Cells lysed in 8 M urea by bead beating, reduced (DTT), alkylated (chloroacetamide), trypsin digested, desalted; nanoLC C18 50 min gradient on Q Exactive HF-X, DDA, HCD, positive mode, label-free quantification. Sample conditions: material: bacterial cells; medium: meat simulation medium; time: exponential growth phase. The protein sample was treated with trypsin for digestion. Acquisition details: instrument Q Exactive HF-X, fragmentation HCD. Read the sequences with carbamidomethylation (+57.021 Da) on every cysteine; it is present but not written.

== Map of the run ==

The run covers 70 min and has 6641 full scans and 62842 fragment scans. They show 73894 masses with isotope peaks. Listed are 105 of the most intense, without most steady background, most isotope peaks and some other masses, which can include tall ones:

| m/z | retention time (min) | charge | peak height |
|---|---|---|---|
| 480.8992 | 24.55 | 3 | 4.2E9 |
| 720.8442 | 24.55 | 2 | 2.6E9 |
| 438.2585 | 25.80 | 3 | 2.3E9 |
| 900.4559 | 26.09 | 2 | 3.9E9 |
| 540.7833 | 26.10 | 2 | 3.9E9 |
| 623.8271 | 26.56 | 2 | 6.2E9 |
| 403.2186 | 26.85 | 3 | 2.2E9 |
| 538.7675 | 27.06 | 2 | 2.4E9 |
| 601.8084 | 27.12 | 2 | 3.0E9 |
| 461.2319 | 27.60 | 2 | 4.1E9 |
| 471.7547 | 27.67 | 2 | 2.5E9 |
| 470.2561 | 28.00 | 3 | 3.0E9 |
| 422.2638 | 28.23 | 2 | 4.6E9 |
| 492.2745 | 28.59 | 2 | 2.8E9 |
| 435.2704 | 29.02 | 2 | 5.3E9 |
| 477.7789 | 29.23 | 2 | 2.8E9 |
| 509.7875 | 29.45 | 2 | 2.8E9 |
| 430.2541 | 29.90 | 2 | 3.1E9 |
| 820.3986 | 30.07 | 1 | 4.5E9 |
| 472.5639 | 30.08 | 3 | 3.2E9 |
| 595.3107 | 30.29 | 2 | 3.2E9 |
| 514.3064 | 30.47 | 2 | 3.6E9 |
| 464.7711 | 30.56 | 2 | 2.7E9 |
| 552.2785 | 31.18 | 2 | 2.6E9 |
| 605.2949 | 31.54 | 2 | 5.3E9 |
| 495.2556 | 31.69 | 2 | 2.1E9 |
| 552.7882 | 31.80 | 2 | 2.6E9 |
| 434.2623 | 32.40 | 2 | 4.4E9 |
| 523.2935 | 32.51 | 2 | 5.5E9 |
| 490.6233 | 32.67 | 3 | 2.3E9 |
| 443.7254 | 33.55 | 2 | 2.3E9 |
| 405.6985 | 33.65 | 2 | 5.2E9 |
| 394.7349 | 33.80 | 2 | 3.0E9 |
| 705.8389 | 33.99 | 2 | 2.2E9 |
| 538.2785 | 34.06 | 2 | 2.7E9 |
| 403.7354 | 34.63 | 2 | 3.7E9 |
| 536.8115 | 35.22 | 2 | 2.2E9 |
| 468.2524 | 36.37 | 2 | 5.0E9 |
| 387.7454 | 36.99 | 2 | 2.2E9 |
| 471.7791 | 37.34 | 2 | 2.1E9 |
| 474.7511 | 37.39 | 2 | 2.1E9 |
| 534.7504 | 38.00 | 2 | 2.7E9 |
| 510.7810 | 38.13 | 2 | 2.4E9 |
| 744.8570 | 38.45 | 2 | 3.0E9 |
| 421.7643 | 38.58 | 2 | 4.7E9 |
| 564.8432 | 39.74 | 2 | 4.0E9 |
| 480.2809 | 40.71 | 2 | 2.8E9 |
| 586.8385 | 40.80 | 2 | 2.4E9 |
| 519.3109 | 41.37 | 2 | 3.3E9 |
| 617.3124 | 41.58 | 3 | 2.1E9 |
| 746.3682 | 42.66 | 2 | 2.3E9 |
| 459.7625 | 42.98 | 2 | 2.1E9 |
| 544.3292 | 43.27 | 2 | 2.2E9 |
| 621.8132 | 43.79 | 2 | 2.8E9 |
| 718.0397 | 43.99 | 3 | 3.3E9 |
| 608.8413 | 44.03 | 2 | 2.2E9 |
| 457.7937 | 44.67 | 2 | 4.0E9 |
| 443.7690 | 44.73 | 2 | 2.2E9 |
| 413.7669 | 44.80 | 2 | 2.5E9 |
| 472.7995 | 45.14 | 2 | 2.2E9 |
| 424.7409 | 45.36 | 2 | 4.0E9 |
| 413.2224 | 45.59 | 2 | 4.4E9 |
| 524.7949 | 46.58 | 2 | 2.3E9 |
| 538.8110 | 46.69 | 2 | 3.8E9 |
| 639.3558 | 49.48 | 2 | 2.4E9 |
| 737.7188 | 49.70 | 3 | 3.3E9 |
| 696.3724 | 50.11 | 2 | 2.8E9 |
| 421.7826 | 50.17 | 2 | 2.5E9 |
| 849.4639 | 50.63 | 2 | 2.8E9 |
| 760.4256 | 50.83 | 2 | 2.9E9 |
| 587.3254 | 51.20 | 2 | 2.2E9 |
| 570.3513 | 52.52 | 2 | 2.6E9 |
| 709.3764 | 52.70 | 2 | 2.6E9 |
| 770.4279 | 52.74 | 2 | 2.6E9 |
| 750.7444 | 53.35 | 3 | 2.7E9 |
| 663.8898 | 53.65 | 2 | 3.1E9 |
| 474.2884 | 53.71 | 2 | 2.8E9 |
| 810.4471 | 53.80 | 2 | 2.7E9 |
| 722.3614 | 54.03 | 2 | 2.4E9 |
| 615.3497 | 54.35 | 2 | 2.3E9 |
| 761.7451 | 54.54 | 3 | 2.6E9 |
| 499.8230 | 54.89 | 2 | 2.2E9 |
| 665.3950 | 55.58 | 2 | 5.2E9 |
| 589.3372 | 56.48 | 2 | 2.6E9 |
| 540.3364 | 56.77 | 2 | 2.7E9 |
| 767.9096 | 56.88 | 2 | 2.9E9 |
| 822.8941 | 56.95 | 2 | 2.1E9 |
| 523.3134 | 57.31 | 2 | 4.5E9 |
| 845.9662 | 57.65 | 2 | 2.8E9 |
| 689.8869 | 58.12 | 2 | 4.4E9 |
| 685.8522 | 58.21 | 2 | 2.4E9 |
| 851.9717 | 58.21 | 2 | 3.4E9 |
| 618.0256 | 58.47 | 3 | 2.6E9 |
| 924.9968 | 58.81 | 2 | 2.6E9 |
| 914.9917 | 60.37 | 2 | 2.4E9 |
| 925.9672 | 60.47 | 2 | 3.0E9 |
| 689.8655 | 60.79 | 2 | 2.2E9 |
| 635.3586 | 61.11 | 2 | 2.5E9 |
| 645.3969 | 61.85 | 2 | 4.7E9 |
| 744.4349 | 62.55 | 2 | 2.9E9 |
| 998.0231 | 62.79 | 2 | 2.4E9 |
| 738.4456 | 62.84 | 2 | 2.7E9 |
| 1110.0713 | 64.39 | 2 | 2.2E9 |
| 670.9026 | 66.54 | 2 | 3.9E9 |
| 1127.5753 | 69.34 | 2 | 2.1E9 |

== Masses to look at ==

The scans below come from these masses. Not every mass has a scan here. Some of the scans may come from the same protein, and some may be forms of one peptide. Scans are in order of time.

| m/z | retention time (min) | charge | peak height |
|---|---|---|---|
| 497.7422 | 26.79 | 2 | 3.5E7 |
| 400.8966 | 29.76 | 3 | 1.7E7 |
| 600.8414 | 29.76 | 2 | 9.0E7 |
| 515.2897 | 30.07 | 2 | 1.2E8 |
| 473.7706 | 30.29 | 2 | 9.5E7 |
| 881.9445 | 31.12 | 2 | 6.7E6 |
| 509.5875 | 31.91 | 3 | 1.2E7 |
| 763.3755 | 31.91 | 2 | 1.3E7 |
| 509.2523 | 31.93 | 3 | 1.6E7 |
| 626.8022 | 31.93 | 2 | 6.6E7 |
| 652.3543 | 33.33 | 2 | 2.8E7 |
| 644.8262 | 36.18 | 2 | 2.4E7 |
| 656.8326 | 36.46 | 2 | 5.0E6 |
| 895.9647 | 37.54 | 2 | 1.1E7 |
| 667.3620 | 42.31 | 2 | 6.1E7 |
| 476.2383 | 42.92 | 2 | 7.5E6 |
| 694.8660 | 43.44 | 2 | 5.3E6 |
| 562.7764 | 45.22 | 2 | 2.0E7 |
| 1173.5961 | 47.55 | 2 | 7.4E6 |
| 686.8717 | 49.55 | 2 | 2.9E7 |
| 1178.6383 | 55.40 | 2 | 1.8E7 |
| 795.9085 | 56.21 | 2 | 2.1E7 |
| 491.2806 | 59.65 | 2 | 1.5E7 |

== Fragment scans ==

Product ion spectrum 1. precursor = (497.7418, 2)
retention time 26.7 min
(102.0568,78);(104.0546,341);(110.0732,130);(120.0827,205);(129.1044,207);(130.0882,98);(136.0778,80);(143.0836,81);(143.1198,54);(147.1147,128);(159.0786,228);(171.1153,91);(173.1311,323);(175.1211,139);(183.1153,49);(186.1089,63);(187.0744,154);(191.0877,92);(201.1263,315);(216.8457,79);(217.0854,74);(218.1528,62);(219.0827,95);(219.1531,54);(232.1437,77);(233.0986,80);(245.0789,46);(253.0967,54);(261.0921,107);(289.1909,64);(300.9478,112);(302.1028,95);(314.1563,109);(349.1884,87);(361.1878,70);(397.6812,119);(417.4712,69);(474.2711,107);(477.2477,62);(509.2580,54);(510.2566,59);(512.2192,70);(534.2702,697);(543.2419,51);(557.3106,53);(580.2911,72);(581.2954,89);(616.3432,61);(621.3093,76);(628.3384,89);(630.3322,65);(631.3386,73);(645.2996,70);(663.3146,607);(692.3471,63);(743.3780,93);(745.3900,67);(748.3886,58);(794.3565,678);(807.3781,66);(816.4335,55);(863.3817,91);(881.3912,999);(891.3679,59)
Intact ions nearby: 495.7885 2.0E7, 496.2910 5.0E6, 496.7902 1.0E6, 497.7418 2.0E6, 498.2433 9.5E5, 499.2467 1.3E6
Suggested sequence: ISMEGQSSR
Certainty: 99%
Lower-ranked matches: -
Source protein: YhgE/Pip domain-containing protein (RAK27_01965, A0AAW9K0X0)
Fragment annotation: y1 at 175.1211, y3 at 349.1884, y4 at 477.2477, y5 at 534.2702, y6 at 663.3146, y7 at 794.3565, y7++ at 397.6812, y8 at 881.3912, b2 at 201.1263, y6-H2O at 645.2996, y8-H2O at 863.3817, b2-H2O at 183.1153, b3-H2O at 314.1563, a2 at 173.1311, internal EG-CO at 159.0786, internal EG at 187.0744, internal SM-CO at 191.0877, internal SM at 219.0827, internal ME-CO at 233.0986, internal ME at 261.0921, immonium E at 102.0568, immonium M at 104.0546

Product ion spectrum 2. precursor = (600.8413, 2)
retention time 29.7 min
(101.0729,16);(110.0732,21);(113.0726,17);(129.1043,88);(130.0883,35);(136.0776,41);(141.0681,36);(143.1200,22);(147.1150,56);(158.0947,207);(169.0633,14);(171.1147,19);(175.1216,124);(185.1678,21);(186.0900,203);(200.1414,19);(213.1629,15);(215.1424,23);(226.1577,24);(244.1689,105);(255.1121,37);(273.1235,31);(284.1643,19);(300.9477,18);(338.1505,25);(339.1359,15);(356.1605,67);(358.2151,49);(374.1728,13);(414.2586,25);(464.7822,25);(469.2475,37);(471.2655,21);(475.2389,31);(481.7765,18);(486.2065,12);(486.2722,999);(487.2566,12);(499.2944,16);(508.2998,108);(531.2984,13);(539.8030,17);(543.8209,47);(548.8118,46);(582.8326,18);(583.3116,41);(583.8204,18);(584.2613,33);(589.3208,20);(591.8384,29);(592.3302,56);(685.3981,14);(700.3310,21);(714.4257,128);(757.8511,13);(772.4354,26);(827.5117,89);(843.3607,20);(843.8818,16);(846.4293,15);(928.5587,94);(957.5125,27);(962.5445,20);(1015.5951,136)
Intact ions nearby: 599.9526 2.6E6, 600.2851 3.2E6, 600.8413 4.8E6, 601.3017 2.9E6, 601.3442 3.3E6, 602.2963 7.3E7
Suggested sequence: NASTLLDKNPK
Certainty: 99%
Lower-ranked matches: -
Source protein: YhgE/Pip domain-containing protein (RAK27_01965, A0AAW9K0X0)
Fragment annotation: y1 at 147.1150, y2 at 244.1689, y3 at 358.2151, y6 at 714.4257, y7 at 827.5117, y7++ at 414.2586, y8 at 928.5587, y8++ at 464.7822, y9 at 1015.5951, y9++ at 508.2998, y10++ at 543.8209, b2 at 186.0900, b3 at 273.1235, b4 at 374.1728, b5 at 487.2566, b9 at 957.5125, y1-H2O at 129.1043, y1-NH3 at 130.0883, y2-H2O at 226.1577, y9-H2O++ at 499.2944, b2-NH3 at 169.0633, b3-H2O at 255.1121, b4-H2O at 356.1605, b5-H2O at 469.2475, b6-NH3 at 583.3116, a2 at 158.0947, precursor-H2O++ at 591.8384, precursor-NH3++ at 592.3302, internal TL at 215.1424, internal LDKN at 471.2655

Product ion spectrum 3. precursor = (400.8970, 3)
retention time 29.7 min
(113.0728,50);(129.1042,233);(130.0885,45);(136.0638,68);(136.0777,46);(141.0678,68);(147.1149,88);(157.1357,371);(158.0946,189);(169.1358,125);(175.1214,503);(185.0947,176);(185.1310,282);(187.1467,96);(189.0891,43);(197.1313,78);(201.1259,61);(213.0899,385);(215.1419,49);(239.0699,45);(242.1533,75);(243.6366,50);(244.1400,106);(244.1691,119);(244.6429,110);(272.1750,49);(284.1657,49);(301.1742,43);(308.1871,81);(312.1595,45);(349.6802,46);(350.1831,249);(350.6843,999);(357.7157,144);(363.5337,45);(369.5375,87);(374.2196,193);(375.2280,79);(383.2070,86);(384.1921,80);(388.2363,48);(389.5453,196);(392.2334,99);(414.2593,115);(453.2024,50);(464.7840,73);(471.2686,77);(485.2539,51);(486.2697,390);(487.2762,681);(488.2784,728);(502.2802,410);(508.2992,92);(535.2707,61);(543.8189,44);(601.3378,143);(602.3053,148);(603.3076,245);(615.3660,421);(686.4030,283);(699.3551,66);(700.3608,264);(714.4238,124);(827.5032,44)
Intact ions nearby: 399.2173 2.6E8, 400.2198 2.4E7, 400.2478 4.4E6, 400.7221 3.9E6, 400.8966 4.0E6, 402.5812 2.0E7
Same neutral mass as scan 2, at another charge and at about the same time. Shared peaks include scan 2's y1, y2, y6, y7, y7++, y8++, y9++ and y10++.
Suggested sequence: NASTLLDKNPK
Certainty: 90%
Lower-ranked matches: -
Source protein: YhgE/Pip domain-containing protein (RAK27_01965, A0AAW9K0X0)
Fragment annotation: y1 at 147.1149, y2 at 244.1691, y5 at 601.3378, y5++ at 301.1742, y6 at 714.4238, y6++ at 357.7157, y7 at 827.5032, y7++ at 414.2593, y8++ at 464.7840, y9++ at 508.2992, y10++ at 543.8189, y1-H2O at 129.1042, y1-NH3 at 130.0885, a2 at 158.0946

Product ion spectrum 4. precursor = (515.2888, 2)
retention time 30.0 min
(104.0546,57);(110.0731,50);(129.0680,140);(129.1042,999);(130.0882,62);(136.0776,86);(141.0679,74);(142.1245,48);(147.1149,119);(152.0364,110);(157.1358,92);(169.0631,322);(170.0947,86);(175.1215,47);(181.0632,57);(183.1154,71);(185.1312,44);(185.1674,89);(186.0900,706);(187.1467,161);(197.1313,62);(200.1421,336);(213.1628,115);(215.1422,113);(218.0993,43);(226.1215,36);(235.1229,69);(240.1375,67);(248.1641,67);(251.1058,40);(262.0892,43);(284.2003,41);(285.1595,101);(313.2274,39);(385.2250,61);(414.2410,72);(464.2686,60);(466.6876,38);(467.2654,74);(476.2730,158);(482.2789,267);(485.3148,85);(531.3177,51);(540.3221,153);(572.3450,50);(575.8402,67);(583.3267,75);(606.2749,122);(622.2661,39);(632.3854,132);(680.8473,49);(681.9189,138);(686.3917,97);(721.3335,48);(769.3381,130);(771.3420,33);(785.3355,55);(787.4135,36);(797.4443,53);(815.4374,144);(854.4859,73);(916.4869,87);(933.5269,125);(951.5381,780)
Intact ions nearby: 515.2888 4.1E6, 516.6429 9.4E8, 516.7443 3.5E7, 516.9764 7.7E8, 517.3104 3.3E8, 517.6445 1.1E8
Suggested sequence: LTENSPQLK
Certainty: 90%
Lower-ranked matches: -
Source protein: YhgE/Pip domain-containing protein (RAK27_01965, A0AAW9K0X0)
Fragment annotation: y1 at 147.1149, y4 at 485.3148, y5 at 572.3450, y6 at 686.3917, y7 at 815.4374, y8 at 916.4869, b2 at 215.1422, y1-H2O at 129.1042, y1-NH3 at 130.0882, b2-H2O at 197.1313, a2 at 187.1467

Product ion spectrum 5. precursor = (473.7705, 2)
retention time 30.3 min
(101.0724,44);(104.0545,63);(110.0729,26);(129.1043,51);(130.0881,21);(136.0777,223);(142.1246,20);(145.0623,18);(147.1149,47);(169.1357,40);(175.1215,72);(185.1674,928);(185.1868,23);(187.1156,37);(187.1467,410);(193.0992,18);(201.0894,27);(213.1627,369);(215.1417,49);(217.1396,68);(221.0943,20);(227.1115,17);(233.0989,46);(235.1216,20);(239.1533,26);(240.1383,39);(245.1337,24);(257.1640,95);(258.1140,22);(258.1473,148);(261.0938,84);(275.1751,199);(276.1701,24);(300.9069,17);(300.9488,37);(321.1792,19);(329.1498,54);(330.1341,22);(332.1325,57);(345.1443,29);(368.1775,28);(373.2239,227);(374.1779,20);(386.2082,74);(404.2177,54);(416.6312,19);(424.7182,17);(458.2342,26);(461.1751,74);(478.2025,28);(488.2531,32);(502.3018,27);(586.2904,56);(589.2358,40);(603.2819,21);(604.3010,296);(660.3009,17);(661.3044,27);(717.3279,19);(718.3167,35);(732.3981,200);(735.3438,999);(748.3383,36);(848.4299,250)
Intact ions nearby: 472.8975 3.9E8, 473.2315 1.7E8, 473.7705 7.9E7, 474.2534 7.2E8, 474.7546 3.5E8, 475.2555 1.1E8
Suggested sequence: TITENLQK
Certainty: 95%
Lower-ranked matches: -
Source protein: YhgE/Pip domain-containing protein (RAK27_01965, A0AAW9K0X0)
Fragment annotation: y1 at 147.1149, y2 at 275.1751, y4 at 502.3018, y6 at 732.3981, b2 at 215.1417, y1-H2O at 129.1043, y1-NH3 at 130.0881, y2-H2O at 257.1640, y2-NH3 at 258.1473, a2 at 187.1467, immonium Q at 101.0724
Likely also present: YGPHTLSGDDPTR (3+), giving y1 at 175.1215, b2 at 221.0943, y2 at 276.1701, y3 at 373.2239, y4 at 488.2531, y5 at 603.2819, y6 at 660.3009

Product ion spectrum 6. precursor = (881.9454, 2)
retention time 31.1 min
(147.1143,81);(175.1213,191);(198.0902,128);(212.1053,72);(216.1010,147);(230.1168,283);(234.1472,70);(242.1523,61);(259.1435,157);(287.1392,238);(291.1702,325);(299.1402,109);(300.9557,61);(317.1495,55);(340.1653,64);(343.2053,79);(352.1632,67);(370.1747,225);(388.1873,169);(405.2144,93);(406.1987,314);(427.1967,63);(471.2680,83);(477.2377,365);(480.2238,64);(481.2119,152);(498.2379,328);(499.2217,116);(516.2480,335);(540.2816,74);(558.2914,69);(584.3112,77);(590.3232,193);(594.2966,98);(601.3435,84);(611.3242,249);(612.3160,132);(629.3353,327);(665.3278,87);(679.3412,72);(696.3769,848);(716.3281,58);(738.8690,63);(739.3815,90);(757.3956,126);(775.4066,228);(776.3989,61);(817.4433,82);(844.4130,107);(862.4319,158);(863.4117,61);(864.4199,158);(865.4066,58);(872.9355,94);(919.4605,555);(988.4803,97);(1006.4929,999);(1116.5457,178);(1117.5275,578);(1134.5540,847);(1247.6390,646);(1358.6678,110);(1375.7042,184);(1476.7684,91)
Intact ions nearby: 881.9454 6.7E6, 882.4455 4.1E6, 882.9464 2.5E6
Suggested sequence: ASGATQIQSGSGQLADGSK
Certainty: 99%
Lower-ranked matches: -
Source protein: YhgE/Pip domain-containing protein (RAK27_01965, A0AAW9K0X0)
Fragment annotation: y1 at 147.1143, y2 at 234.1472, y3 at 291.1702, y4 at 406.1987, y5 at 477.2377, y6 at 590.3232, y8 at 775.4066, y9 at 862.4319, y10 at 919.4605, y11 at 1006.4929, y12 at 1134.5540, y13 at 1247.6390, y14 at 1375.7042, y15++ at 738.8690, b3 at 216.1010, b4 at 287.1392, b5 at 388.1873, b6 at 516.2480, b7 at 629.3353, b8 at 757.3956, b11 at 988.4803, y12-H2O at 1116.5457, y12-NH3 at 1117.5275, y14-NH3 at 1358.6678, y14-H2O++ at 679.3412, b3-H2O at 198.0902, b5-H2O at 370.1747, b6-H2O at 498.2379, b6-NH3 at 499.2217, b7-H2O at 611.3242, b8-H2O at 739.3815, a4 at 259.1435, precursor-H2O++ at 872.9355, internal TQ-H2O at 212.1053, internal TQ at 230.1168, internal QI at 242.1523, internal SGAT at 317.1495

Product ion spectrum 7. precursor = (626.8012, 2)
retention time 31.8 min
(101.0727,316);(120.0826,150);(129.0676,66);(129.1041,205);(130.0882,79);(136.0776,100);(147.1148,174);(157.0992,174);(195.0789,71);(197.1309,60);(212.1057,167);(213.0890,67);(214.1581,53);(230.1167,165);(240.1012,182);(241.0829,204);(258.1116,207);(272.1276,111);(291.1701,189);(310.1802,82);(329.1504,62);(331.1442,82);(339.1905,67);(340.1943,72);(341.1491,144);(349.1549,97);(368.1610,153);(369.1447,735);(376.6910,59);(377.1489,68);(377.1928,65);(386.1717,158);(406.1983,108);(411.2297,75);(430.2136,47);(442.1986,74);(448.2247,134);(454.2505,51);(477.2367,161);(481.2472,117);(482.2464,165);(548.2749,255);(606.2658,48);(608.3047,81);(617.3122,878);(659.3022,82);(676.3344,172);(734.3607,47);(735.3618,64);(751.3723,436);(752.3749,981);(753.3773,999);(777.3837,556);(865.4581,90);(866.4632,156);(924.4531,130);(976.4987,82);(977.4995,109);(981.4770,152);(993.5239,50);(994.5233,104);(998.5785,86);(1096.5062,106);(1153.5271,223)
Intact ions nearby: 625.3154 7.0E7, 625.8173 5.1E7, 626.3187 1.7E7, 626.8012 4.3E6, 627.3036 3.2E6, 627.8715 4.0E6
Suggested sequence: VGDGFTQAADGSK
Certainty: 99%
Lower-ranked matches: -
Source protein: YhgE/Pip domain-containing protein (RAK27_01965, A0AAW9K0X0)
Fragment annotation: y1 at 147.1148, y3 at 291.1701, y4 at 406.1983, y5 at 477.2367, y6 at 548.2749, y7 at 676.3344, y8 at 777.3837, y9 at 924.4531, y10 at 981.4770, y11 at 1096.5062, y12 at 1153.5271, b2 at 157.0992, b3 at 272.1276, b4 at 329.1504, y1-NH3 at 130.0882, y7-NH3 at 659.3022, a2 at 129.1041, internal AAD at 258.1116, internal GDGF at 377.1489, internal QAAD at 386.1717, internal FTQA at 448.2247, immonium Q at 101.0727, immonium F at 120.0826

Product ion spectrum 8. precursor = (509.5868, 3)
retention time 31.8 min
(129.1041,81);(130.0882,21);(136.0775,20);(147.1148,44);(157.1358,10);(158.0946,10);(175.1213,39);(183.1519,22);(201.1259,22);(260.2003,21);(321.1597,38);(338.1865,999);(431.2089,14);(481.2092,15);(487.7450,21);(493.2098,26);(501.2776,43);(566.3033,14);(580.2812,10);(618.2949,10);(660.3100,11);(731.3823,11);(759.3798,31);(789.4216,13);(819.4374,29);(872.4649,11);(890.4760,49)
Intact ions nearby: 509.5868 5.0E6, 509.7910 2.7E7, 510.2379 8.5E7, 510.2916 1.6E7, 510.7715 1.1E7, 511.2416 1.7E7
Suggested sequence: HLDDVSQLDNNQK isolated at M+1
Certainty: 90%
Lower-ranked matches: -
Source protein: YhgE/Pip domain-containing protein (RAK27_01965, A0AAW9K0X0)
Fragment annotation: y1 at 147.1148, y5 at 618.2949, y6 at 731.3823, b4 at 481.2092, b5 at 580.2812, y1-H2O at 129.1041, y1-NH3 at 130.0882, a3 at 338.1865

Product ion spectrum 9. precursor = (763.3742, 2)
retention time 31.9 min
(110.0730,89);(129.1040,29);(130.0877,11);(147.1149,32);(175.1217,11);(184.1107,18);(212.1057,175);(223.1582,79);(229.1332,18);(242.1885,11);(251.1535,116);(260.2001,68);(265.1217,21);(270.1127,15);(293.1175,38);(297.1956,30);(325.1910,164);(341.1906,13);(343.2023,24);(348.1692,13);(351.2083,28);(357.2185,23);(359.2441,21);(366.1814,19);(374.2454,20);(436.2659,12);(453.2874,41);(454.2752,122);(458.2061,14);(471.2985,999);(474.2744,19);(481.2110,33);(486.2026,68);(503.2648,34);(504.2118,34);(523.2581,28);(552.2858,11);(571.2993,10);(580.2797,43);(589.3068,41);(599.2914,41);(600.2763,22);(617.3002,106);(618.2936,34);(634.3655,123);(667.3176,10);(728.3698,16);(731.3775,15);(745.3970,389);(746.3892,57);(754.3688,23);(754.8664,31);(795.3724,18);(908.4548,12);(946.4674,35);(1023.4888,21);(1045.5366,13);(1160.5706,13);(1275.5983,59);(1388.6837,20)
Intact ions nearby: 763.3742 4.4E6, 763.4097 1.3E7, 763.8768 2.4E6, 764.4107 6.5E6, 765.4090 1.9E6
Suggested sequence: HLDDVSQLDNNQK
Certainty: 99%
Lower-ranked matches: -
Source protein: YhgE/Pip domain-containing protein (RAK27_01965, A0AAW9K0X0)
Fragment annotation: y1 at 147.1149, y4 at 503.2648, y5 at 618.2936, y6 at 731.3775, y8 at 946.4674, y9 at 1045.5366, y10 at 1160.5706, y11 at 1275.5983, y12 at 1388.6837, b2 at 251.1535, b3 at 366.1814, b4 at 481.2110, b5 at 580.2797, b6 at 667.3176, b7 at 795.3724, b8 at 908.4548, b9 at 1023.4888, y1-H2O at 129.1040, y1-NH3 at 130.0877, y5-H2O at 600.2763, b3-H2O at 348.1692, a2 at 223.1582, a5 at 552.2858, precursor-H2O++ at 754.3688, precursor-NH3++ at 754.8664, immonium H at 110.0730

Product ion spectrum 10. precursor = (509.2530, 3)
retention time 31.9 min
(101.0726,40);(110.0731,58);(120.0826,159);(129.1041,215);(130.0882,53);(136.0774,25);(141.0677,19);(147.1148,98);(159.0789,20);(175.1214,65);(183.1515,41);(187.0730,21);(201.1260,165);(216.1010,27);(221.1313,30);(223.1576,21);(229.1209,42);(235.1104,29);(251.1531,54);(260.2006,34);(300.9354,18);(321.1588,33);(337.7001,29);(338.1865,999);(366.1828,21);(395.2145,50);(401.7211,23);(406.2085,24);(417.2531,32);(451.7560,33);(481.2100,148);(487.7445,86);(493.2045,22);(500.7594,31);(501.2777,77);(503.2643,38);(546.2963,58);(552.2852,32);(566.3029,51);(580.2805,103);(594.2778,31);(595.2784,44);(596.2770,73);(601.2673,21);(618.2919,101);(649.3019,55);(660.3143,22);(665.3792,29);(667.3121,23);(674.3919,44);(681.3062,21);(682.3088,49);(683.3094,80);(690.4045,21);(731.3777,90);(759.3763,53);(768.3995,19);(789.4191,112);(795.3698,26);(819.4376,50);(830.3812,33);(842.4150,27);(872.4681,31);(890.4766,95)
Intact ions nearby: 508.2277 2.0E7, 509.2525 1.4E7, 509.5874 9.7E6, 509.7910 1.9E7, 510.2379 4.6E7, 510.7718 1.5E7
The same neutral mass as scan 9, at another charge and at about the same time. The peaks in common include that scan's b4, b5, b6, b7, y1, y4, y5 and y6.
Suggested sequence: HLDDVSQLDNNQK
Certainty: 99%
Lower-ranked matches: -
Source protein: YhgE/Pip domain-containing protein (RAK27_01965, A0AAW9K0X0)
Fragment annotation: y1 at 147.1148, y4 at 503.2643, y5 at 618.2919, y6 at 731.3777, b2 at 251.1531, b3 at 366.1828, b4 at 481.2100, b5 at 580.2805, b6 at 667.3121, b7 at 795.3698, y1-H2O at 129.1041, y1-NH3 at 130.0882, y5-NH3 at 601.2673, y7-NH3 at 842.4150, b6-H2O at 649.3019, a2 at 223.1576, a3 at 338.1865, a5 at 552.2852, internal LD-CO at 201.1260, internal SQ at 216.1010, internal LD at 229.1209, immonium Q at 101.0726, immonium H at 110.0731

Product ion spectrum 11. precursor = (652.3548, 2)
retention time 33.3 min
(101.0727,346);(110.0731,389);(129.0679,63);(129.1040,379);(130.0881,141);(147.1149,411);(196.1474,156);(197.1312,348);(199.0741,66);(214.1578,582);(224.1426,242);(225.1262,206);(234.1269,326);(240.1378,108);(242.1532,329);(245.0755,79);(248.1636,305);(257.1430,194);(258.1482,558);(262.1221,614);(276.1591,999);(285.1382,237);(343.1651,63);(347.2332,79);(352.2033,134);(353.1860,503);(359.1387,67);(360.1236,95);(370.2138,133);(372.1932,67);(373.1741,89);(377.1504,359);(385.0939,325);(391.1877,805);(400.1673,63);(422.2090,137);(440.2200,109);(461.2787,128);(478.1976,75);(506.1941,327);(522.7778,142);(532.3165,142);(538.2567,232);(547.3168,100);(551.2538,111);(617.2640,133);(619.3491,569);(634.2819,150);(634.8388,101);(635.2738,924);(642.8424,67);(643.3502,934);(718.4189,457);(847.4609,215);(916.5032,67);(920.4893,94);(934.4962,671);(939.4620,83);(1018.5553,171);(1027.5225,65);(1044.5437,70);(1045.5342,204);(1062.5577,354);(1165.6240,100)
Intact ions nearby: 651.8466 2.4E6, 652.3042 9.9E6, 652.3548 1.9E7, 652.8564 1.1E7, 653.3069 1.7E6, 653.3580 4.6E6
Suggested sequence: QLQSEVSANVTK
Certainty: 99%
Lower-ranked matches: -
Source protein: YhgE/Pip domain-containing protein (RAK27_01965, A0AAW9K0X0)
Fragment annotation: y1 at 147.1149, y2 at 248.1636, y3 at 347.2332, y4 at 461.2787, y5 at 532.3165, y6 at 619.3491, y7 at 718.4189, y8 at 847.4609, y9 at 934.4962, y10 at 1062.5577, b2 at 242.1532, b3 at 370.2138, y1-H2O at 129.1040, y1-NH3 at 130.0881, y10-H2O at 1044.5437, y10-NH3 at 1045.5342, y10-H2O++ at 522.7778, b2-H2O at 224.1426, b2-NH3 at 225.1262, b3-H2O at 352.2033, b3-NH3 at 353.1860, b4-NH3 at 440.2200, b9-H2O at 939.4620, a1 at 101.0727, a2 at 214.1578, precursor-H2O++ at 643.3502, internal VSA-H2O at 240.1378, internal VSA at 258.1482, internal VSAN at 372.1932
Likely also present: HFDKLDGTLEK (2+), giving y2 at 276.1591, b2 at 285.1382, b3 at 400.1673, y5 at 547.3168, y9 at 1018.5553, y10 at 1165.6240

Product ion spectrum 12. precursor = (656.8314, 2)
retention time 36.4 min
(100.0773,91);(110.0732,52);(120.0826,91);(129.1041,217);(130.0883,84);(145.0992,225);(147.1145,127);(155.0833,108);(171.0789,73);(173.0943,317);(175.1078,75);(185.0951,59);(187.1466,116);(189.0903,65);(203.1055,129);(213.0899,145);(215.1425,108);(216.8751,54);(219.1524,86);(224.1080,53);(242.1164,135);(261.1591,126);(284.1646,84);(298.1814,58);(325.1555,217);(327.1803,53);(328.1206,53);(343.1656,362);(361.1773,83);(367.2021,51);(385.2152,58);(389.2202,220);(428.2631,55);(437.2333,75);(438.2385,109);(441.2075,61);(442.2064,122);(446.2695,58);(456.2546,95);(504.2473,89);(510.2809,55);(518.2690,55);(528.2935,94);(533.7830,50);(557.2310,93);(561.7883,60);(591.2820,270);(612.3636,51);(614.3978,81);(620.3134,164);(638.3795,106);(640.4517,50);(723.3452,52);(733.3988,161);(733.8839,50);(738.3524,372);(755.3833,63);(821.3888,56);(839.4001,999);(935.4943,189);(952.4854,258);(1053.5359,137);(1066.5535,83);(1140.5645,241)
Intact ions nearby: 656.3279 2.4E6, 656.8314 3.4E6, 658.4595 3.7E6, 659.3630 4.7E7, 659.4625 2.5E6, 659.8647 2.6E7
Suggested sequence: ATSTITFSDGANK
Certainty: 99%
Lower-ranked matches: -
Source protein: YhgE/Pip domain-containing protein (RAK27_01965, A0AAW9K0X0)
Fragment annotation: y1 at 147.1145, y2 at 261.1591, y4 at 389.2202, y5 at 504.2473, y6 at 591.2820, y7 at 738.3524, y8 at 839.4001, y9 at 952.4854, y10 at 1053.5359, y11 at 1140.5645, b2 at 173.0943, b4 at 361.1773, y1-H2O at 129.1041, y1-NH3 at 130.0883, y8-H2O at 821.3888, y10-H2O++ at 518.2690, b2-H2O at 155.0833, b3-H2O at 242.1164, b4-H2O at 343.1656, b5-H2O at 456.2546, a2 at 145.0992, internal TS-H2O at 171.0789, internal TI-CO at 187.1466, internal TS at 189.0903, internal TI at 215.1425, immonium F at 120.0826

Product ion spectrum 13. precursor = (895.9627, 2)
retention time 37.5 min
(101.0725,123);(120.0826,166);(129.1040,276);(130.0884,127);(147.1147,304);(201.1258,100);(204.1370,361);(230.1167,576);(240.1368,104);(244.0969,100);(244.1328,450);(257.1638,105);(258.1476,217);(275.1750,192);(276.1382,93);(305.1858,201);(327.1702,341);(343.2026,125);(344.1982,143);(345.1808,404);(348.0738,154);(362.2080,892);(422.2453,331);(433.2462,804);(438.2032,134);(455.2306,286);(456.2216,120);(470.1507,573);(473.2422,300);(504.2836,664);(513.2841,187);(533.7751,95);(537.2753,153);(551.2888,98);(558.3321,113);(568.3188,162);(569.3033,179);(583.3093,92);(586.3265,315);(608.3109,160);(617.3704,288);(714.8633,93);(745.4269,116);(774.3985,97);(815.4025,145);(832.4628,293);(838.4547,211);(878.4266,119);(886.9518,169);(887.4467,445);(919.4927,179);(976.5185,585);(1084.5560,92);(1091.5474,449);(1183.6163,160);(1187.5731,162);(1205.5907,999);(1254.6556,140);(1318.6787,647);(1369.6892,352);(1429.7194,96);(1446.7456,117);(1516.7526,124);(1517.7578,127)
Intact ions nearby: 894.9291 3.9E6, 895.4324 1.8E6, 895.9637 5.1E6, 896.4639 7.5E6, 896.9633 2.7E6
Suggested sequence: SGVTQLNDGSSQLAAGTGK
Certainty: 99%
Lower-ranked matches: -
Source protein: YhgE/Pip domain-containing protein (RAK27_01965, A0AAW9K0X0)
Fragment annotation: y1 at 147.1147, y2 at 204.1370, y3 at 305.1858, y4 at 362.2080, y5 at 433.2462, y6 at 504.2836, y7 at 617.3704, y8 at 745.4269, y9 at 832.4628, y10 at 919.4927, y11 at 976.5185, y12 at 1091.5474, y13 at 1205.5907, y14 at 1318.6787, y15 at 1446.7456, y16++ at 774.3985, b3 at 244.1328, b4 at 345.1808, b5 at 473.2422, b6 at 586.3265, b8 at 815.4025, b15 at 1429.7194, y1-H2O at 129.1040, y1-NH3 at 130.0884, y4-H2O at 344.1982, y12-H2O++ at 537.2753, y13-H2O at 1187.5731, y15-H2O++ at 714.8633, b4-H2O at 327.1702, b5-H2O at 455.2306, b6-H2O at 568.3188, b6-NH3 at 569.3033, a6 at 558.3321, precursor-H2O++ at 886.9518, precursor-NH3++ at 887.4467, internal VT at 201.1258, internal TQ at 230.1167, internal GVT-H2O at 240.1368, internal GVT at 258.1476, internal TQL at 343.2026, immonium Q at 101.0725

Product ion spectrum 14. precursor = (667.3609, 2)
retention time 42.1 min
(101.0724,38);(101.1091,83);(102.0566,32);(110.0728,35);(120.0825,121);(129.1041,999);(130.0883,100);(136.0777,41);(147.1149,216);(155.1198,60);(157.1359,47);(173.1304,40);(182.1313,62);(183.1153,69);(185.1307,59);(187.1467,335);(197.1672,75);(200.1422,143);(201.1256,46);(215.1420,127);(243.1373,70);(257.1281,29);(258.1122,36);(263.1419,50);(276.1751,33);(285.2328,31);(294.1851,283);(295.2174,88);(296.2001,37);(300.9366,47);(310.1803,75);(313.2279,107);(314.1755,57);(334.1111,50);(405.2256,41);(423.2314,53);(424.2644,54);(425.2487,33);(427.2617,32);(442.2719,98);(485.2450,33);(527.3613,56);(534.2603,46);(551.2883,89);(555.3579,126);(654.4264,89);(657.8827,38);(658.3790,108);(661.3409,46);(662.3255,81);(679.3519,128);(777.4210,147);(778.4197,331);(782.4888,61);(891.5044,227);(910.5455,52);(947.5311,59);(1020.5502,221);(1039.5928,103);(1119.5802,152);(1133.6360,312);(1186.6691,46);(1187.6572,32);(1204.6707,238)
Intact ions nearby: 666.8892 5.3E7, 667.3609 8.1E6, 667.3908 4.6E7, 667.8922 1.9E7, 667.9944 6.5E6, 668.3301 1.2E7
Suggested sequence: TLGDGLGTLNSGTK
Certainty: 90%
Lower-ranked matches: -
Source protein: YhgE/Pip domain-containing protein (RAK27_01965, A0AAW9K0X0)
Fragment annotation: y1 at 147.1149, y8 at 777.4210, y10 at 947.5311, y12 at 1119.5802, b2 at 215.1420, y1-H2O at 129.1041, y1-NH3 at 130.0883, y12-H2O++ at 551.2883, a2 at 187.1467, immonium K at 101.1091

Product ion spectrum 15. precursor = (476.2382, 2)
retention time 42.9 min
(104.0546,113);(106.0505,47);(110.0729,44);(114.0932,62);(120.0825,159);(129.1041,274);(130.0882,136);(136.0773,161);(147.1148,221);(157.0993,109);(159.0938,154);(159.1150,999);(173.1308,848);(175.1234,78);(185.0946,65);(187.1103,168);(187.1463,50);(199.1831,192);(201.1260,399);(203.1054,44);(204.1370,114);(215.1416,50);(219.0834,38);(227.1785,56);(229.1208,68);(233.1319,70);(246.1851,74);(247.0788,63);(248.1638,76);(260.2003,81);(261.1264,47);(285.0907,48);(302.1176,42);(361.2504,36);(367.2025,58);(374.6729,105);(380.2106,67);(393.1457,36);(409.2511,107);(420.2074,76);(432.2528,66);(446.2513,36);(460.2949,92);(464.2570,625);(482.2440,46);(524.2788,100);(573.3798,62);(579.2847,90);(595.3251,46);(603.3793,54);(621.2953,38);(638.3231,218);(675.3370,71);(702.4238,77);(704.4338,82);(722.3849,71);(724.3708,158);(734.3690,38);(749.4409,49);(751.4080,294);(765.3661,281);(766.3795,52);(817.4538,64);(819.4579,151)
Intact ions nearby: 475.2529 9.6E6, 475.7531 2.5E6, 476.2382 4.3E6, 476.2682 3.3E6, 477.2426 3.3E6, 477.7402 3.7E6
Suggested sequence: SVWDPYGK
Certainty: 99%
Lower-ranked matches: -
Source protein: YhgE/Pip domain-containing protein (RAK27_01965, A0AAW9K0X0)
Fragment annotation: y1 at 147.1148, y2 at 204.1370, y3 at 367.2025, y4 at 464.2570, y5 at 579.2847, y6 at 765.3661, b2 at 187.1103, y1-H2O at 129.1041, y1-NH3 at 130.0882, y6-NH3++ at 374.6729, a2 at 159.1150, immonium Y at 136.0773, immonium W at 159.0938

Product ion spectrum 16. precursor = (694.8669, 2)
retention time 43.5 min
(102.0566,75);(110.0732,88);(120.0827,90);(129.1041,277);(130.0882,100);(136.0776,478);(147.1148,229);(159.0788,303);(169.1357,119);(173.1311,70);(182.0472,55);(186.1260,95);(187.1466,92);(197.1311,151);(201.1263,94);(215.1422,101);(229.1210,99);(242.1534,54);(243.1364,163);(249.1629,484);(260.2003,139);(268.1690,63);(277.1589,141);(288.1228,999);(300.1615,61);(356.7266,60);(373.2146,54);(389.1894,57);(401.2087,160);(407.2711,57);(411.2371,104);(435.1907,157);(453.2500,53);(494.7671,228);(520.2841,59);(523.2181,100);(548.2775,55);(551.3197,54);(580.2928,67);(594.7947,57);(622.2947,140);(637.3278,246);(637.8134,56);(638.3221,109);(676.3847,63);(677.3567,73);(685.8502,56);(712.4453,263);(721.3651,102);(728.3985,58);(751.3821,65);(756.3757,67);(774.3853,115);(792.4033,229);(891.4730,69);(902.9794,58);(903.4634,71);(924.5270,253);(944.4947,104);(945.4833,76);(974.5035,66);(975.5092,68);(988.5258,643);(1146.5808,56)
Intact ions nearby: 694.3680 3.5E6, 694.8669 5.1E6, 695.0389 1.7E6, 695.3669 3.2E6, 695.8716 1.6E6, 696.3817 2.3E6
Suggested sequence: TGELPVAVVNM[Oxidation]DK
Certainty: 99%
Lower-ranked matches: -
Source protein: YhgE/Pip domain-containing protein (RAK27_01965, A0AAW9K0X0)
Fragment annotation: y1 at 147.1148, y5 at 622.2947, y6 at 721.3651, y7 at 792.4033, y8 at 891.4730, y9 at 988.5258, y9++ at 494.7671, b2 at 159.0788, b3 at 288.1228, b4 at 401.2087, y1-H2O at 129.1041, y1-NH3 at 130.0882, y7-CH4SO at 728.3985, y7-H2O at 774.3853, y9-CH4SO at 924.5270, a4 at 373.2146, internal PVA at 268.1690, internal GEL at 300.1615, immonium E at 102.0566

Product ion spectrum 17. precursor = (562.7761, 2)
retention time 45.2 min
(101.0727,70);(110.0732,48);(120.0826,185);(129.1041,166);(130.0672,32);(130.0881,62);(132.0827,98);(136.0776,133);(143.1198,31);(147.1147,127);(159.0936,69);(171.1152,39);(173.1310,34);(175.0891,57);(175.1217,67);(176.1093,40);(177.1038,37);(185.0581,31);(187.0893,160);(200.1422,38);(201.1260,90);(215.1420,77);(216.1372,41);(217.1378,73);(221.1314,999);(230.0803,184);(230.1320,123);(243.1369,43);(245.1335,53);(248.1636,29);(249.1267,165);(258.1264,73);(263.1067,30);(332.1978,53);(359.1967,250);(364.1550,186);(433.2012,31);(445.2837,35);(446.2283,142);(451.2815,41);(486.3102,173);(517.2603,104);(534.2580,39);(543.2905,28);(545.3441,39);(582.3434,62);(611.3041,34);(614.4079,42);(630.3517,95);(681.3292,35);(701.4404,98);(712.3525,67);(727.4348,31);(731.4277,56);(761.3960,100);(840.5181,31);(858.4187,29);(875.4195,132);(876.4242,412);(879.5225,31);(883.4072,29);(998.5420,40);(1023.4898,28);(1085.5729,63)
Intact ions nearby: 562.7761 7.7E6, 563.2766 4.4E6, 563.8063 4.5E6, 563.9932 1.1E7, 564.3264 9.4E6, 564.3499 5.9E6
Suggested sequence: TFDMLASPDK
Certainty: 99%
Lower-ranked matches: -
Source protein: YhgE/Pip domain-containing protein (RAK27_01965, A0AAW9K0X0)
Fragment annotation: y1 at 147.1147, y3 at 359.1967, y4 at 446.2283, y6 at 630.3517, y7 at 761.3960, y8 at 876.4242, y9 at 1023.4898, b2 at 249.1267, b3 at 364.1550, y1-H2O at 129.1041, y1-NH3 at 130.0881, y8-H2O at 858.4187, a2 at 221.1314, internal ML-CO at 217.1378, internal ML at 245.1335, internal FD at 263.1067, immonium F at 120.0826

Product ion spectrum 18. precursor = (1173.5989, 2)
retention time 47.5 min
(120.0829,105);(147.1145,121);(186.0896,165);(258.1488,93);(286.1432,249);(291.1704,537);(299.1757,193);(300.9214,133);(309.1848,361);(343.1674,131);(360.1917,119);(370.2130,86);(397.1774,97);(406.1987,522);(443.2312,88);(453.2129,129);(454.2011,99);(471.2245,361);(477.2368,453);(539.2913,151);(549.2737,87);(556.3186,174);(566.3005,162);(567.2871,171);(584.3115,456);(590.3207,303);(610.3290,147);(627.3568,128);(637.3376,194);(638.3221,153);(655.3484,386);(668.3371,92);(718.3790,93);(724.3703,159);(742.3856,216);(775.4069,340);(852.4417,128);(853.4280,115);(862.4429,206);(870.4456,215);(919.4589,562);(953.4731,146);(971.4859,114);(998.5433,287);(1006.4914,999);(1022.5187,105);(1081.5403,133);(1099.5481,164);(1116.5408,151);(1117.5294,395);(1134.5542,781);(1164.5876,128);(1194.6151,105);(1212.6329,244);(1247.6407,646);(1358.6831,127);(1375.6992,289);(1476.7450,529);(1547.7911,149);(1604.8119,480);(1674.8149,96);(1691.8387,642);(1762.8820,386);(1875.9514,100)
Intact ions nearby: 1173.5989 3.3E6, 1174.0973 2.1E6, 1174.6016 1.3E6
Compared with scan 6, this peptide measures about 583.31 Da heavier. Shared peaks include that scan's y6, y8, y9, y10, y11, y12, y13 and y14. Shifted by that mass: that scan's b4 to 870.4456 (b10 here), b5 to 971.4859 (b11 here), b6 to 1099.5481 (b12 here), b7 to 1212.6329 (b13 here).
Suggested sequence: DGIGQLASGATQIQSGSGQLADGSK
Certainty: 99%
Lower-ranked matches: -
Source protein: YhgE/Pip domain-containing protein (RAK27_01965, A0AAW9K0X0)
Fragment annotation: y1 at 147.1145, y3 at 291.1704, y4 at 406.1987, y5 at 477.2368, y6 at 590.3207, y7 at 718.3790, y8 at 775.4069, y9 at 862.4429, y10 at 919.4589, y11 at 1006.4914, y12 at 1134.5542, y13 at 1247.6407, y14 at 1375.6992, y15 at 1476.7450, y16 at 1547.7911, y17 at 1604.8119, y18 at 1691.8387, y19 at 1762.8820, y20 at 1875.9514, b3 at 286.1432, b4 at 343.1674, b5 at 471.2245, b6 at 584.3115, b7 at 655.3484, b8 at 742.3856, b10 at 870.4456, b11 at 971.4859, b12 at 1099.5481, b13 at 1212.6329, y12-H2O at 1116.5408, y12-NH3 at 1117.5294, y14-NH3 at 1358.6831, y18-NH3 at 1674.8149, y22-NH3++ at 1022.5187, b5-H2O at 453.2129, b5-NH3 at 454.2011, b6-H2O at 566.3005, b6-NH3 at 567.2871, b7-H2O at 637.3376, b7-NH3 at 638.3221, b8-H2O at 724.3703, b10-H2O at 852.4417, b10-NH3 at 853.4280, b11-H2O at 953.4731, b12-H2O at 1081.5403, b13-H2O at 1194.6151, a3 at 258.1488, a5 at 443.2312, a6 at 556.3186, a7 at 627.3568, precursor-H2O++ at 1164.5876, internal GQ at 186.0896, internal IGQ at 299.1757, internal QIQ at 370.2130

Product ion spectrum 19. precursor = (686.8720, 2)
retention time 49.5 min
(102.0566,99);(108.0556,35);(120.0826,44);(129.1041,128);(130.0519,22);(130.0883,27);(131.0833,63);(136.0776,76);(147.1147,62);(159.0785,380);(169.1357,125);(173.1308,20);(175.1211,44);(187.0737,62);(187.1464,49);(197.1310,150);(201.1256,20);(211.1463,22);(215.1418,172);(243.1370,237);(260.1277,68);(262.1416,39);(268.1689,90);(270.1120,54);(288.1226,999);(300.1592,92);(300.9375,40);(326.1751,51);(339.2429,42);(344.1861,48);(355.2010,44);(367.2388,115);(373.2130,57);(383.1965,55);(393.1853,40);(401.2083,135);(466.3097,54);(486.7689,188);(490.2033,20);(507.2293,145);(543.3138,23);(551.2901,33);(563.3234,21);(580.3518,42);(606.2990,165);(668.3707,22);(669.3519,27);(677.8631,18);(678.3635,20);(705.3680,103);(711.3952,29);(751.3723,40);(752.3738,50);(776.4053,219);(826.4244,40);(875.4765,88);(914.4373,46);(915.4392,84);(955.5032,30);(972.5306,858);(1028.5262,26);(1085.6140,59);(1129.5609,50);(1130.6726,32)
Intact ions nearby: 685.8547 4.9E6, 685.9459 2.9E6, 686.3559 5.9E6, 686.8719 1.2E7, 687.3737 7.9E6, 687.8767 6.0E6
Compared with scan 16, this peptide measures about 15.99 Da lighter. Shared peaks include that scan's b2, b3, b4 and y1. Shifted by that mass: that scan's y5 to 606.2990, y6 to 705.3680, y7 to 776.4053, y8 to 875.4765, y9 to 972.5306.
Suggested sequence: TGELPVAVVNMDK
Certainty: 99%
Lower-ranked matches: -
Source protein: YhgE/Pip domain-containing protein (RAK27_01965, A0AAW9K0X0)
Fragment annotation: y1 at 147.1147, y2 at 262.1416, y3 at 393.1853, y4 at 507.2293, y5 at 606.2990, y6 at 705.3680, y7 at 776.4053, y8 at 875.4765, y9 at 972.5306, y9++ at 486.7689, y10 at 1085.6140, y10++ at 543.3138, b2 at 159.0785, b3 at 288.1226, b4 at 401.2083, b7 at 668.3707, y1-H2O at 129.1041, y1-NH3 at 130.0883, y4-NH3 at 490.2033, y6-H2O++ at 344.1861, y9-NH3 at 955.5032, b3-H2O at 270.1120, b4-H2O at 383.1965, a2 at 131.0833, a3 at 260.1277, a4 at 373.2130, precursor-H2O++ at 677.8631, internal PV-CO at 169.1357, internal GE at 187.0737, internal PV at 197.1310, internal LP at 211.1463, internal EL-CO at 215.1418, internal EL at 243.1370, internal PVA at 268.1689, internal GEL at 300.1592, internal PVAV at 367.2388, internal PVAVV at 466.3097, internal PVAVVN at 580.3518, immonium E at 102.0566, precursor-H2O++ iso1 at 678.3635

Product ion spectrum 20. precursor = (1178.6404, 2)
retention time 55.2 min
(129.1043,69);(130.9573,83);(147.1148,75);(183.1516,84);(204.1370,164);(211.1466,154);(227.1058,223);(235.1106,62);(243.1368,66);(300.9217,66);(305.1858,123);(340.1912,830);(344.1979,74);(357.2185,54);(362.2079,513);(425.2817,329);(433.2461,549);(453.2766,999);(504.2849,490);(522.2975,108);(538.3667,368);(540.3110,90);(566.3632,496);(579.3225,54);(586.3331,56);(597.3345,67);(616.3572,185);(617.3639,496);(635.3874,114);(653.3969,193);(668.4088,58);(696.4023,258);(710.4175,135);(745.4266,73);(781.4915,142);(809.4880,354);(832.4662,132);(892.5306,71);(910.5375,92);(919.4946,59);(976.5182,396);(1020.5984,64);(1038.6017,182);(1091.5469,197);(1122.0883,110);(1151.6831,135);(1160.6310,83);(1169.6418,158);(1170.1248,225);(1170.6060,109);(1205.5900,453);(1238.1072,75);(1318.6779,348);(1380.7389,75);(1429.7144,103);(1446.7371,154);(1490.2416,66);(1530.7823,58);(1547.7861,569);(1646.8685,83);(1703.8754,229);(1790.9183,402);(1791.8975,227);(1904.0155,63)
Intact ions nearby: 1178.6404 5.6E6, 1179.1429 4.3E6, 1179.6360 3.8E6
Relative to scan 13, this peptide measures about 565.36 Da heavier. Shared peaks include that scan's y8, y9, y10, y11, y12, y13, y14 and y15. Moved by the same mass: scan 13's b3 to 809.4880 (b8 here), b4 to 910.5375 (b9 here), b5 to 1038.6017 (b10 here), b6 to 1151.6831 (b11 here).
Suggested sequence: LPELISGVTQLNDGSSQLAAGTGK
Certainty: 99%
Lower-ranked matches: -
Source protein: YhgE/Pip domain-containing protein (RAK27_01965, A0AAW9K0X0)
Fragment annotation: y1 at 147.1148, y2 at 204.1370, y3 at 305.1858, y4 at 362.2079, y5 at 433.2461, y6 at 504.2849, y7 at 617.3639, y8 at 745.4266, y9 at 832.4662, y10 at 919.4946, y11 at 976.5182, y12 at 1091.5469, y13 at 1205.5900, y14 at 1318.6779, y15 at 1446.7371, y16 at 1547.7861, y17 at 1646.8685, y18 at 1703.8754, y19 at 1790.9183, y23++ at 1122.0883, b2 at 211.1466, b3 at 340.1912, b4 at 453.2766, b5 at 566.3632, b6 at 653.3969, b7 at 710.4175, b8 at 809.4880, b9 at 910.5375, b10 at 1038.6017, b11 at 1151.6831, y1-H2O at 129.1043, y4-H2O at 344.1979, y15-NH3 at 1429.7144, b6-H2O at 635.3874, b9-H2O at 892.5306, a2 at 183.1516, a4 at 425.2817, a5 at 538.3667, a8 at 781.4915, precursor-H2O++ at 1169.6418, precursor-NH3++ at 1170.1248, internal PE at 227.1058, internal EL at 243.1368, internal ISGV at 357.2185, internal PELIS at 540.3110, internal PELISG at 597.3345

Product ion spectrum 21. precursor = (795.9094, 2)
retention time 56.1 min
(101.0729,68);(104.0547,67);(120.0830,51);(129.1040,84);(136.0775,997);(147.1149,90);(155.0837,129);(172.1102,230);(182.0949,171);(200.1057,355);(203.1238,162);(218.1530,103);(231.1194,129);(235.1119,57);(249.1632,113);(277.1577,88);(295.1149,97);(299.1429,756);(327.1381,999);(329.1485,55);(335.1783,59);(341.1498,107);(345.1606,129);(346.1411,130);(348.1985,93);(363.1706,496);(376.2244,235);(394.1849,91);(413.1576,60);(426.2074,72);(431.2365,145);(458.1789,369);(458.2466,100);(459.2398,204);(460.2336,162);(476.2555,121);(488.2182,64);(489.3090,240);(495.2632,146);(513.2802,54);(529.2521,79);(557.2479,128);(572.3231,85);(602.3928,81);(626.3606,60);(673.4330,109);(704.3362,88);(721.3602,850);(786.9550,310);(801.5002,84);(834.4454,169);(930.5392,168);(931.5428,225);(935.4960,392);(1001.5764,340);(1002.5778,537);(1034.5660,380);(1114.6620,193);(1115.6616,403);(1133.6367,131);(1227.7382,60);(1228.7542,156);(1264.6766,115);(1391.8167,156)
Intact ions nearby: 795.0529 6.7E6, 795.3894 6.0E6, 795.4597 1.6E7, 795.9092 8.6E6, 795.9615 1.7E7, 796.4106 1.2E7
Suggested sequence: YYMVVTLPENFSK
Certainty: 99%
Lower-ranked matches: -
Source protein: YhgE/Pip domain-containing protein (RAK27_01965, A0AAW9K0X0)
Fragment annotation: y1 at 147.1149, y4 at 495.2632, y6 at 721.3602, y7 at 834.4454, y8 at 935.4960, y9 at 1034.5660, y10 at 1133.6367, y11 at 1264.6766, b2 at 327.1381, b3 at 458.1789, b4 at 557.2479, y1-H2O at 129.1040, y6-NH3 at 704.3362, a2 at 299.1429, a4 at 529.2521, internal MV-CO at 203.1238, internal MV at 231.1194, internal FS at 235.1119, internal YM at 295.1149, internal PEN at 341.1498, internal YMV at 394.1849, internal MVVT at 431.2365, internal PENF at 488.2182, immonium M at 104.0547, immonium F at 120.0830, immonium Y at 136.0775
Likely also present: QAYLLAEQAILGTAK (2+), giving b2 at 200.1057, y2 at 218.1530, b3 at 363.1706, y4 at 376.2244, b4 at 476.2555, y5 at 489.3090, y6 at 602.3928, y7 at 673.4330, y9 at 930.5392, y10 at 1001.5764, y11 at 1114.6620, y12 at 1227.7382

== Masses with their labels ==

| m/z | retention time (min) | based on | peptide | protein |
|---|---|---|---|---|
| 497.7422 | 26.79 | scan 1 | ISMEGQSSR | YhgE/Pip domain-containing protein (A0AAW9K0X0) |
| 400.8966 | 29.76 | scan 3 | NASTLLDKNPK | YhgE/Pip domain-containing protein (A0AAW9K0X0) |
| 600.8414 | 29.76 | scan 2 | NASTLLDKNPK | YhgE/Pip domain-containing protein (A0AAW9K0X0) |
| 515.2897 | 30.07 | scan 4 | LTENSPQLK | YhgE/Pip domain-containing protein (A0AAW9K0X0) |
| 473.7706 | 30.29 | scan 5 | TITENLQK | YhgE/Pip domain-containing protein (A0AAW9K0X0) |
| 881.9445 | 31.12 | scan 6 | ASGATQIQSGSGQLADGSK | YhgE/Pip domain-containing protein (A0AAW9K0X0) |
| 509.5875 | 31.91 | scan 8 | HLDDVSQLDNNQK isolated at M+1 | YhgE/Pip domain-containing protein (A0AAW9K0X0) |
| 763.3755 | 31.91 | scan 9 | HLDDVSQLDNNQK | YhgE/Pip domain-containing protein (A0AAW9K0X0) |
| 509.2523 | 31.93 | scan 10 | HLDDVSQLDNNQK | YhgE/Pip domain-containing protein (A0AAW9K0X0) |
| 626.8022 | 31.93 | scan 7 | VGDGFTQAADGSK | YhgE/Pip domain-containing protein (A0AAW9K0X0) |
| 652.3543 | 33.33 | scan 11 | QLQSEVSANVTK | YhgE/Pip domain-containing protein (A0AAW9K0X0) |
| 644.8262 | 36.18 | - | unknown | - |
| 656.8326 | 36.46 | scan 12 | ATSTITFSDGANK | YhgE/Pip domain-containing protein (A0AAW9K0X0) |
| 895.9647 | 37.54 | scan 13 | SGVTQLNDGSSQLAAGTGK | YhgE/Pip domain-containing protein (A0AAW9K0X0) |
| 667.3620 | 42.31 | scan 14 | TLGDGLGTLNSGTK | YhgE/Pip domain-containing protein (A0AAW9K0X0) |
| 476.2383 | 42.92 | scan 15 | SVWDPYGK | YhgE/Pip domain-containing protein (A0AAW9K0X0) |
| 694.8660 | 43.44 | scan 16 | TGELPVAVVNM[Oxidation]DK | YhgE/Pip domain-containing protein (A0AAW9K0X0) |
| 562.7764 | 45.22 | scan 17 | TFDMLASPDK | YhgE/Pip domain-containing protein (A0AAW9K0X0) |
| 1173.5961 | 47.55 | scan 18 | DGIGQLASGATQIQSGSGQLADGSK | YhgE/Pip domain-containing protein (A0AAW9K0X0) |
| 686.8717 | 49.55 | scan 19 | TGELPVAVVNMDK | YhgE/Pip domain-containing protein (A0AAW9K0X0) |
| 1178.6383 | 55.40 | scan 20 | LPELISGVTQLNDGSSQLAAGTGK | YhgE/Pip domain-containing protein (A0AAW9K0X0) |
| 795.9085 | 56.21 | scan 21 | YYMVVTLPENFSK | YhgE/Pip domain-containing protein (A0AAW9K0X0) |
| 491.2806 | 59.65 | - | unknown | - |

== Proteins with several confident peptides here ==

- Scans 1, 2, 3, 4, 5, 6, 7, 8, 9, 10, 11, 12, 13, 14, 15, 16, 17, 18, 19, 20 and 21: 17 peptides of YhgE/Pip domain-containing protein (RAK27_01965, A0AAW9K0X0). These scans cover residues 40-60, 104-127, 153-164, 177-189, 204-211, 213-225, 523-594, 616-625, 666-674 and 824-836 of its 842 residues.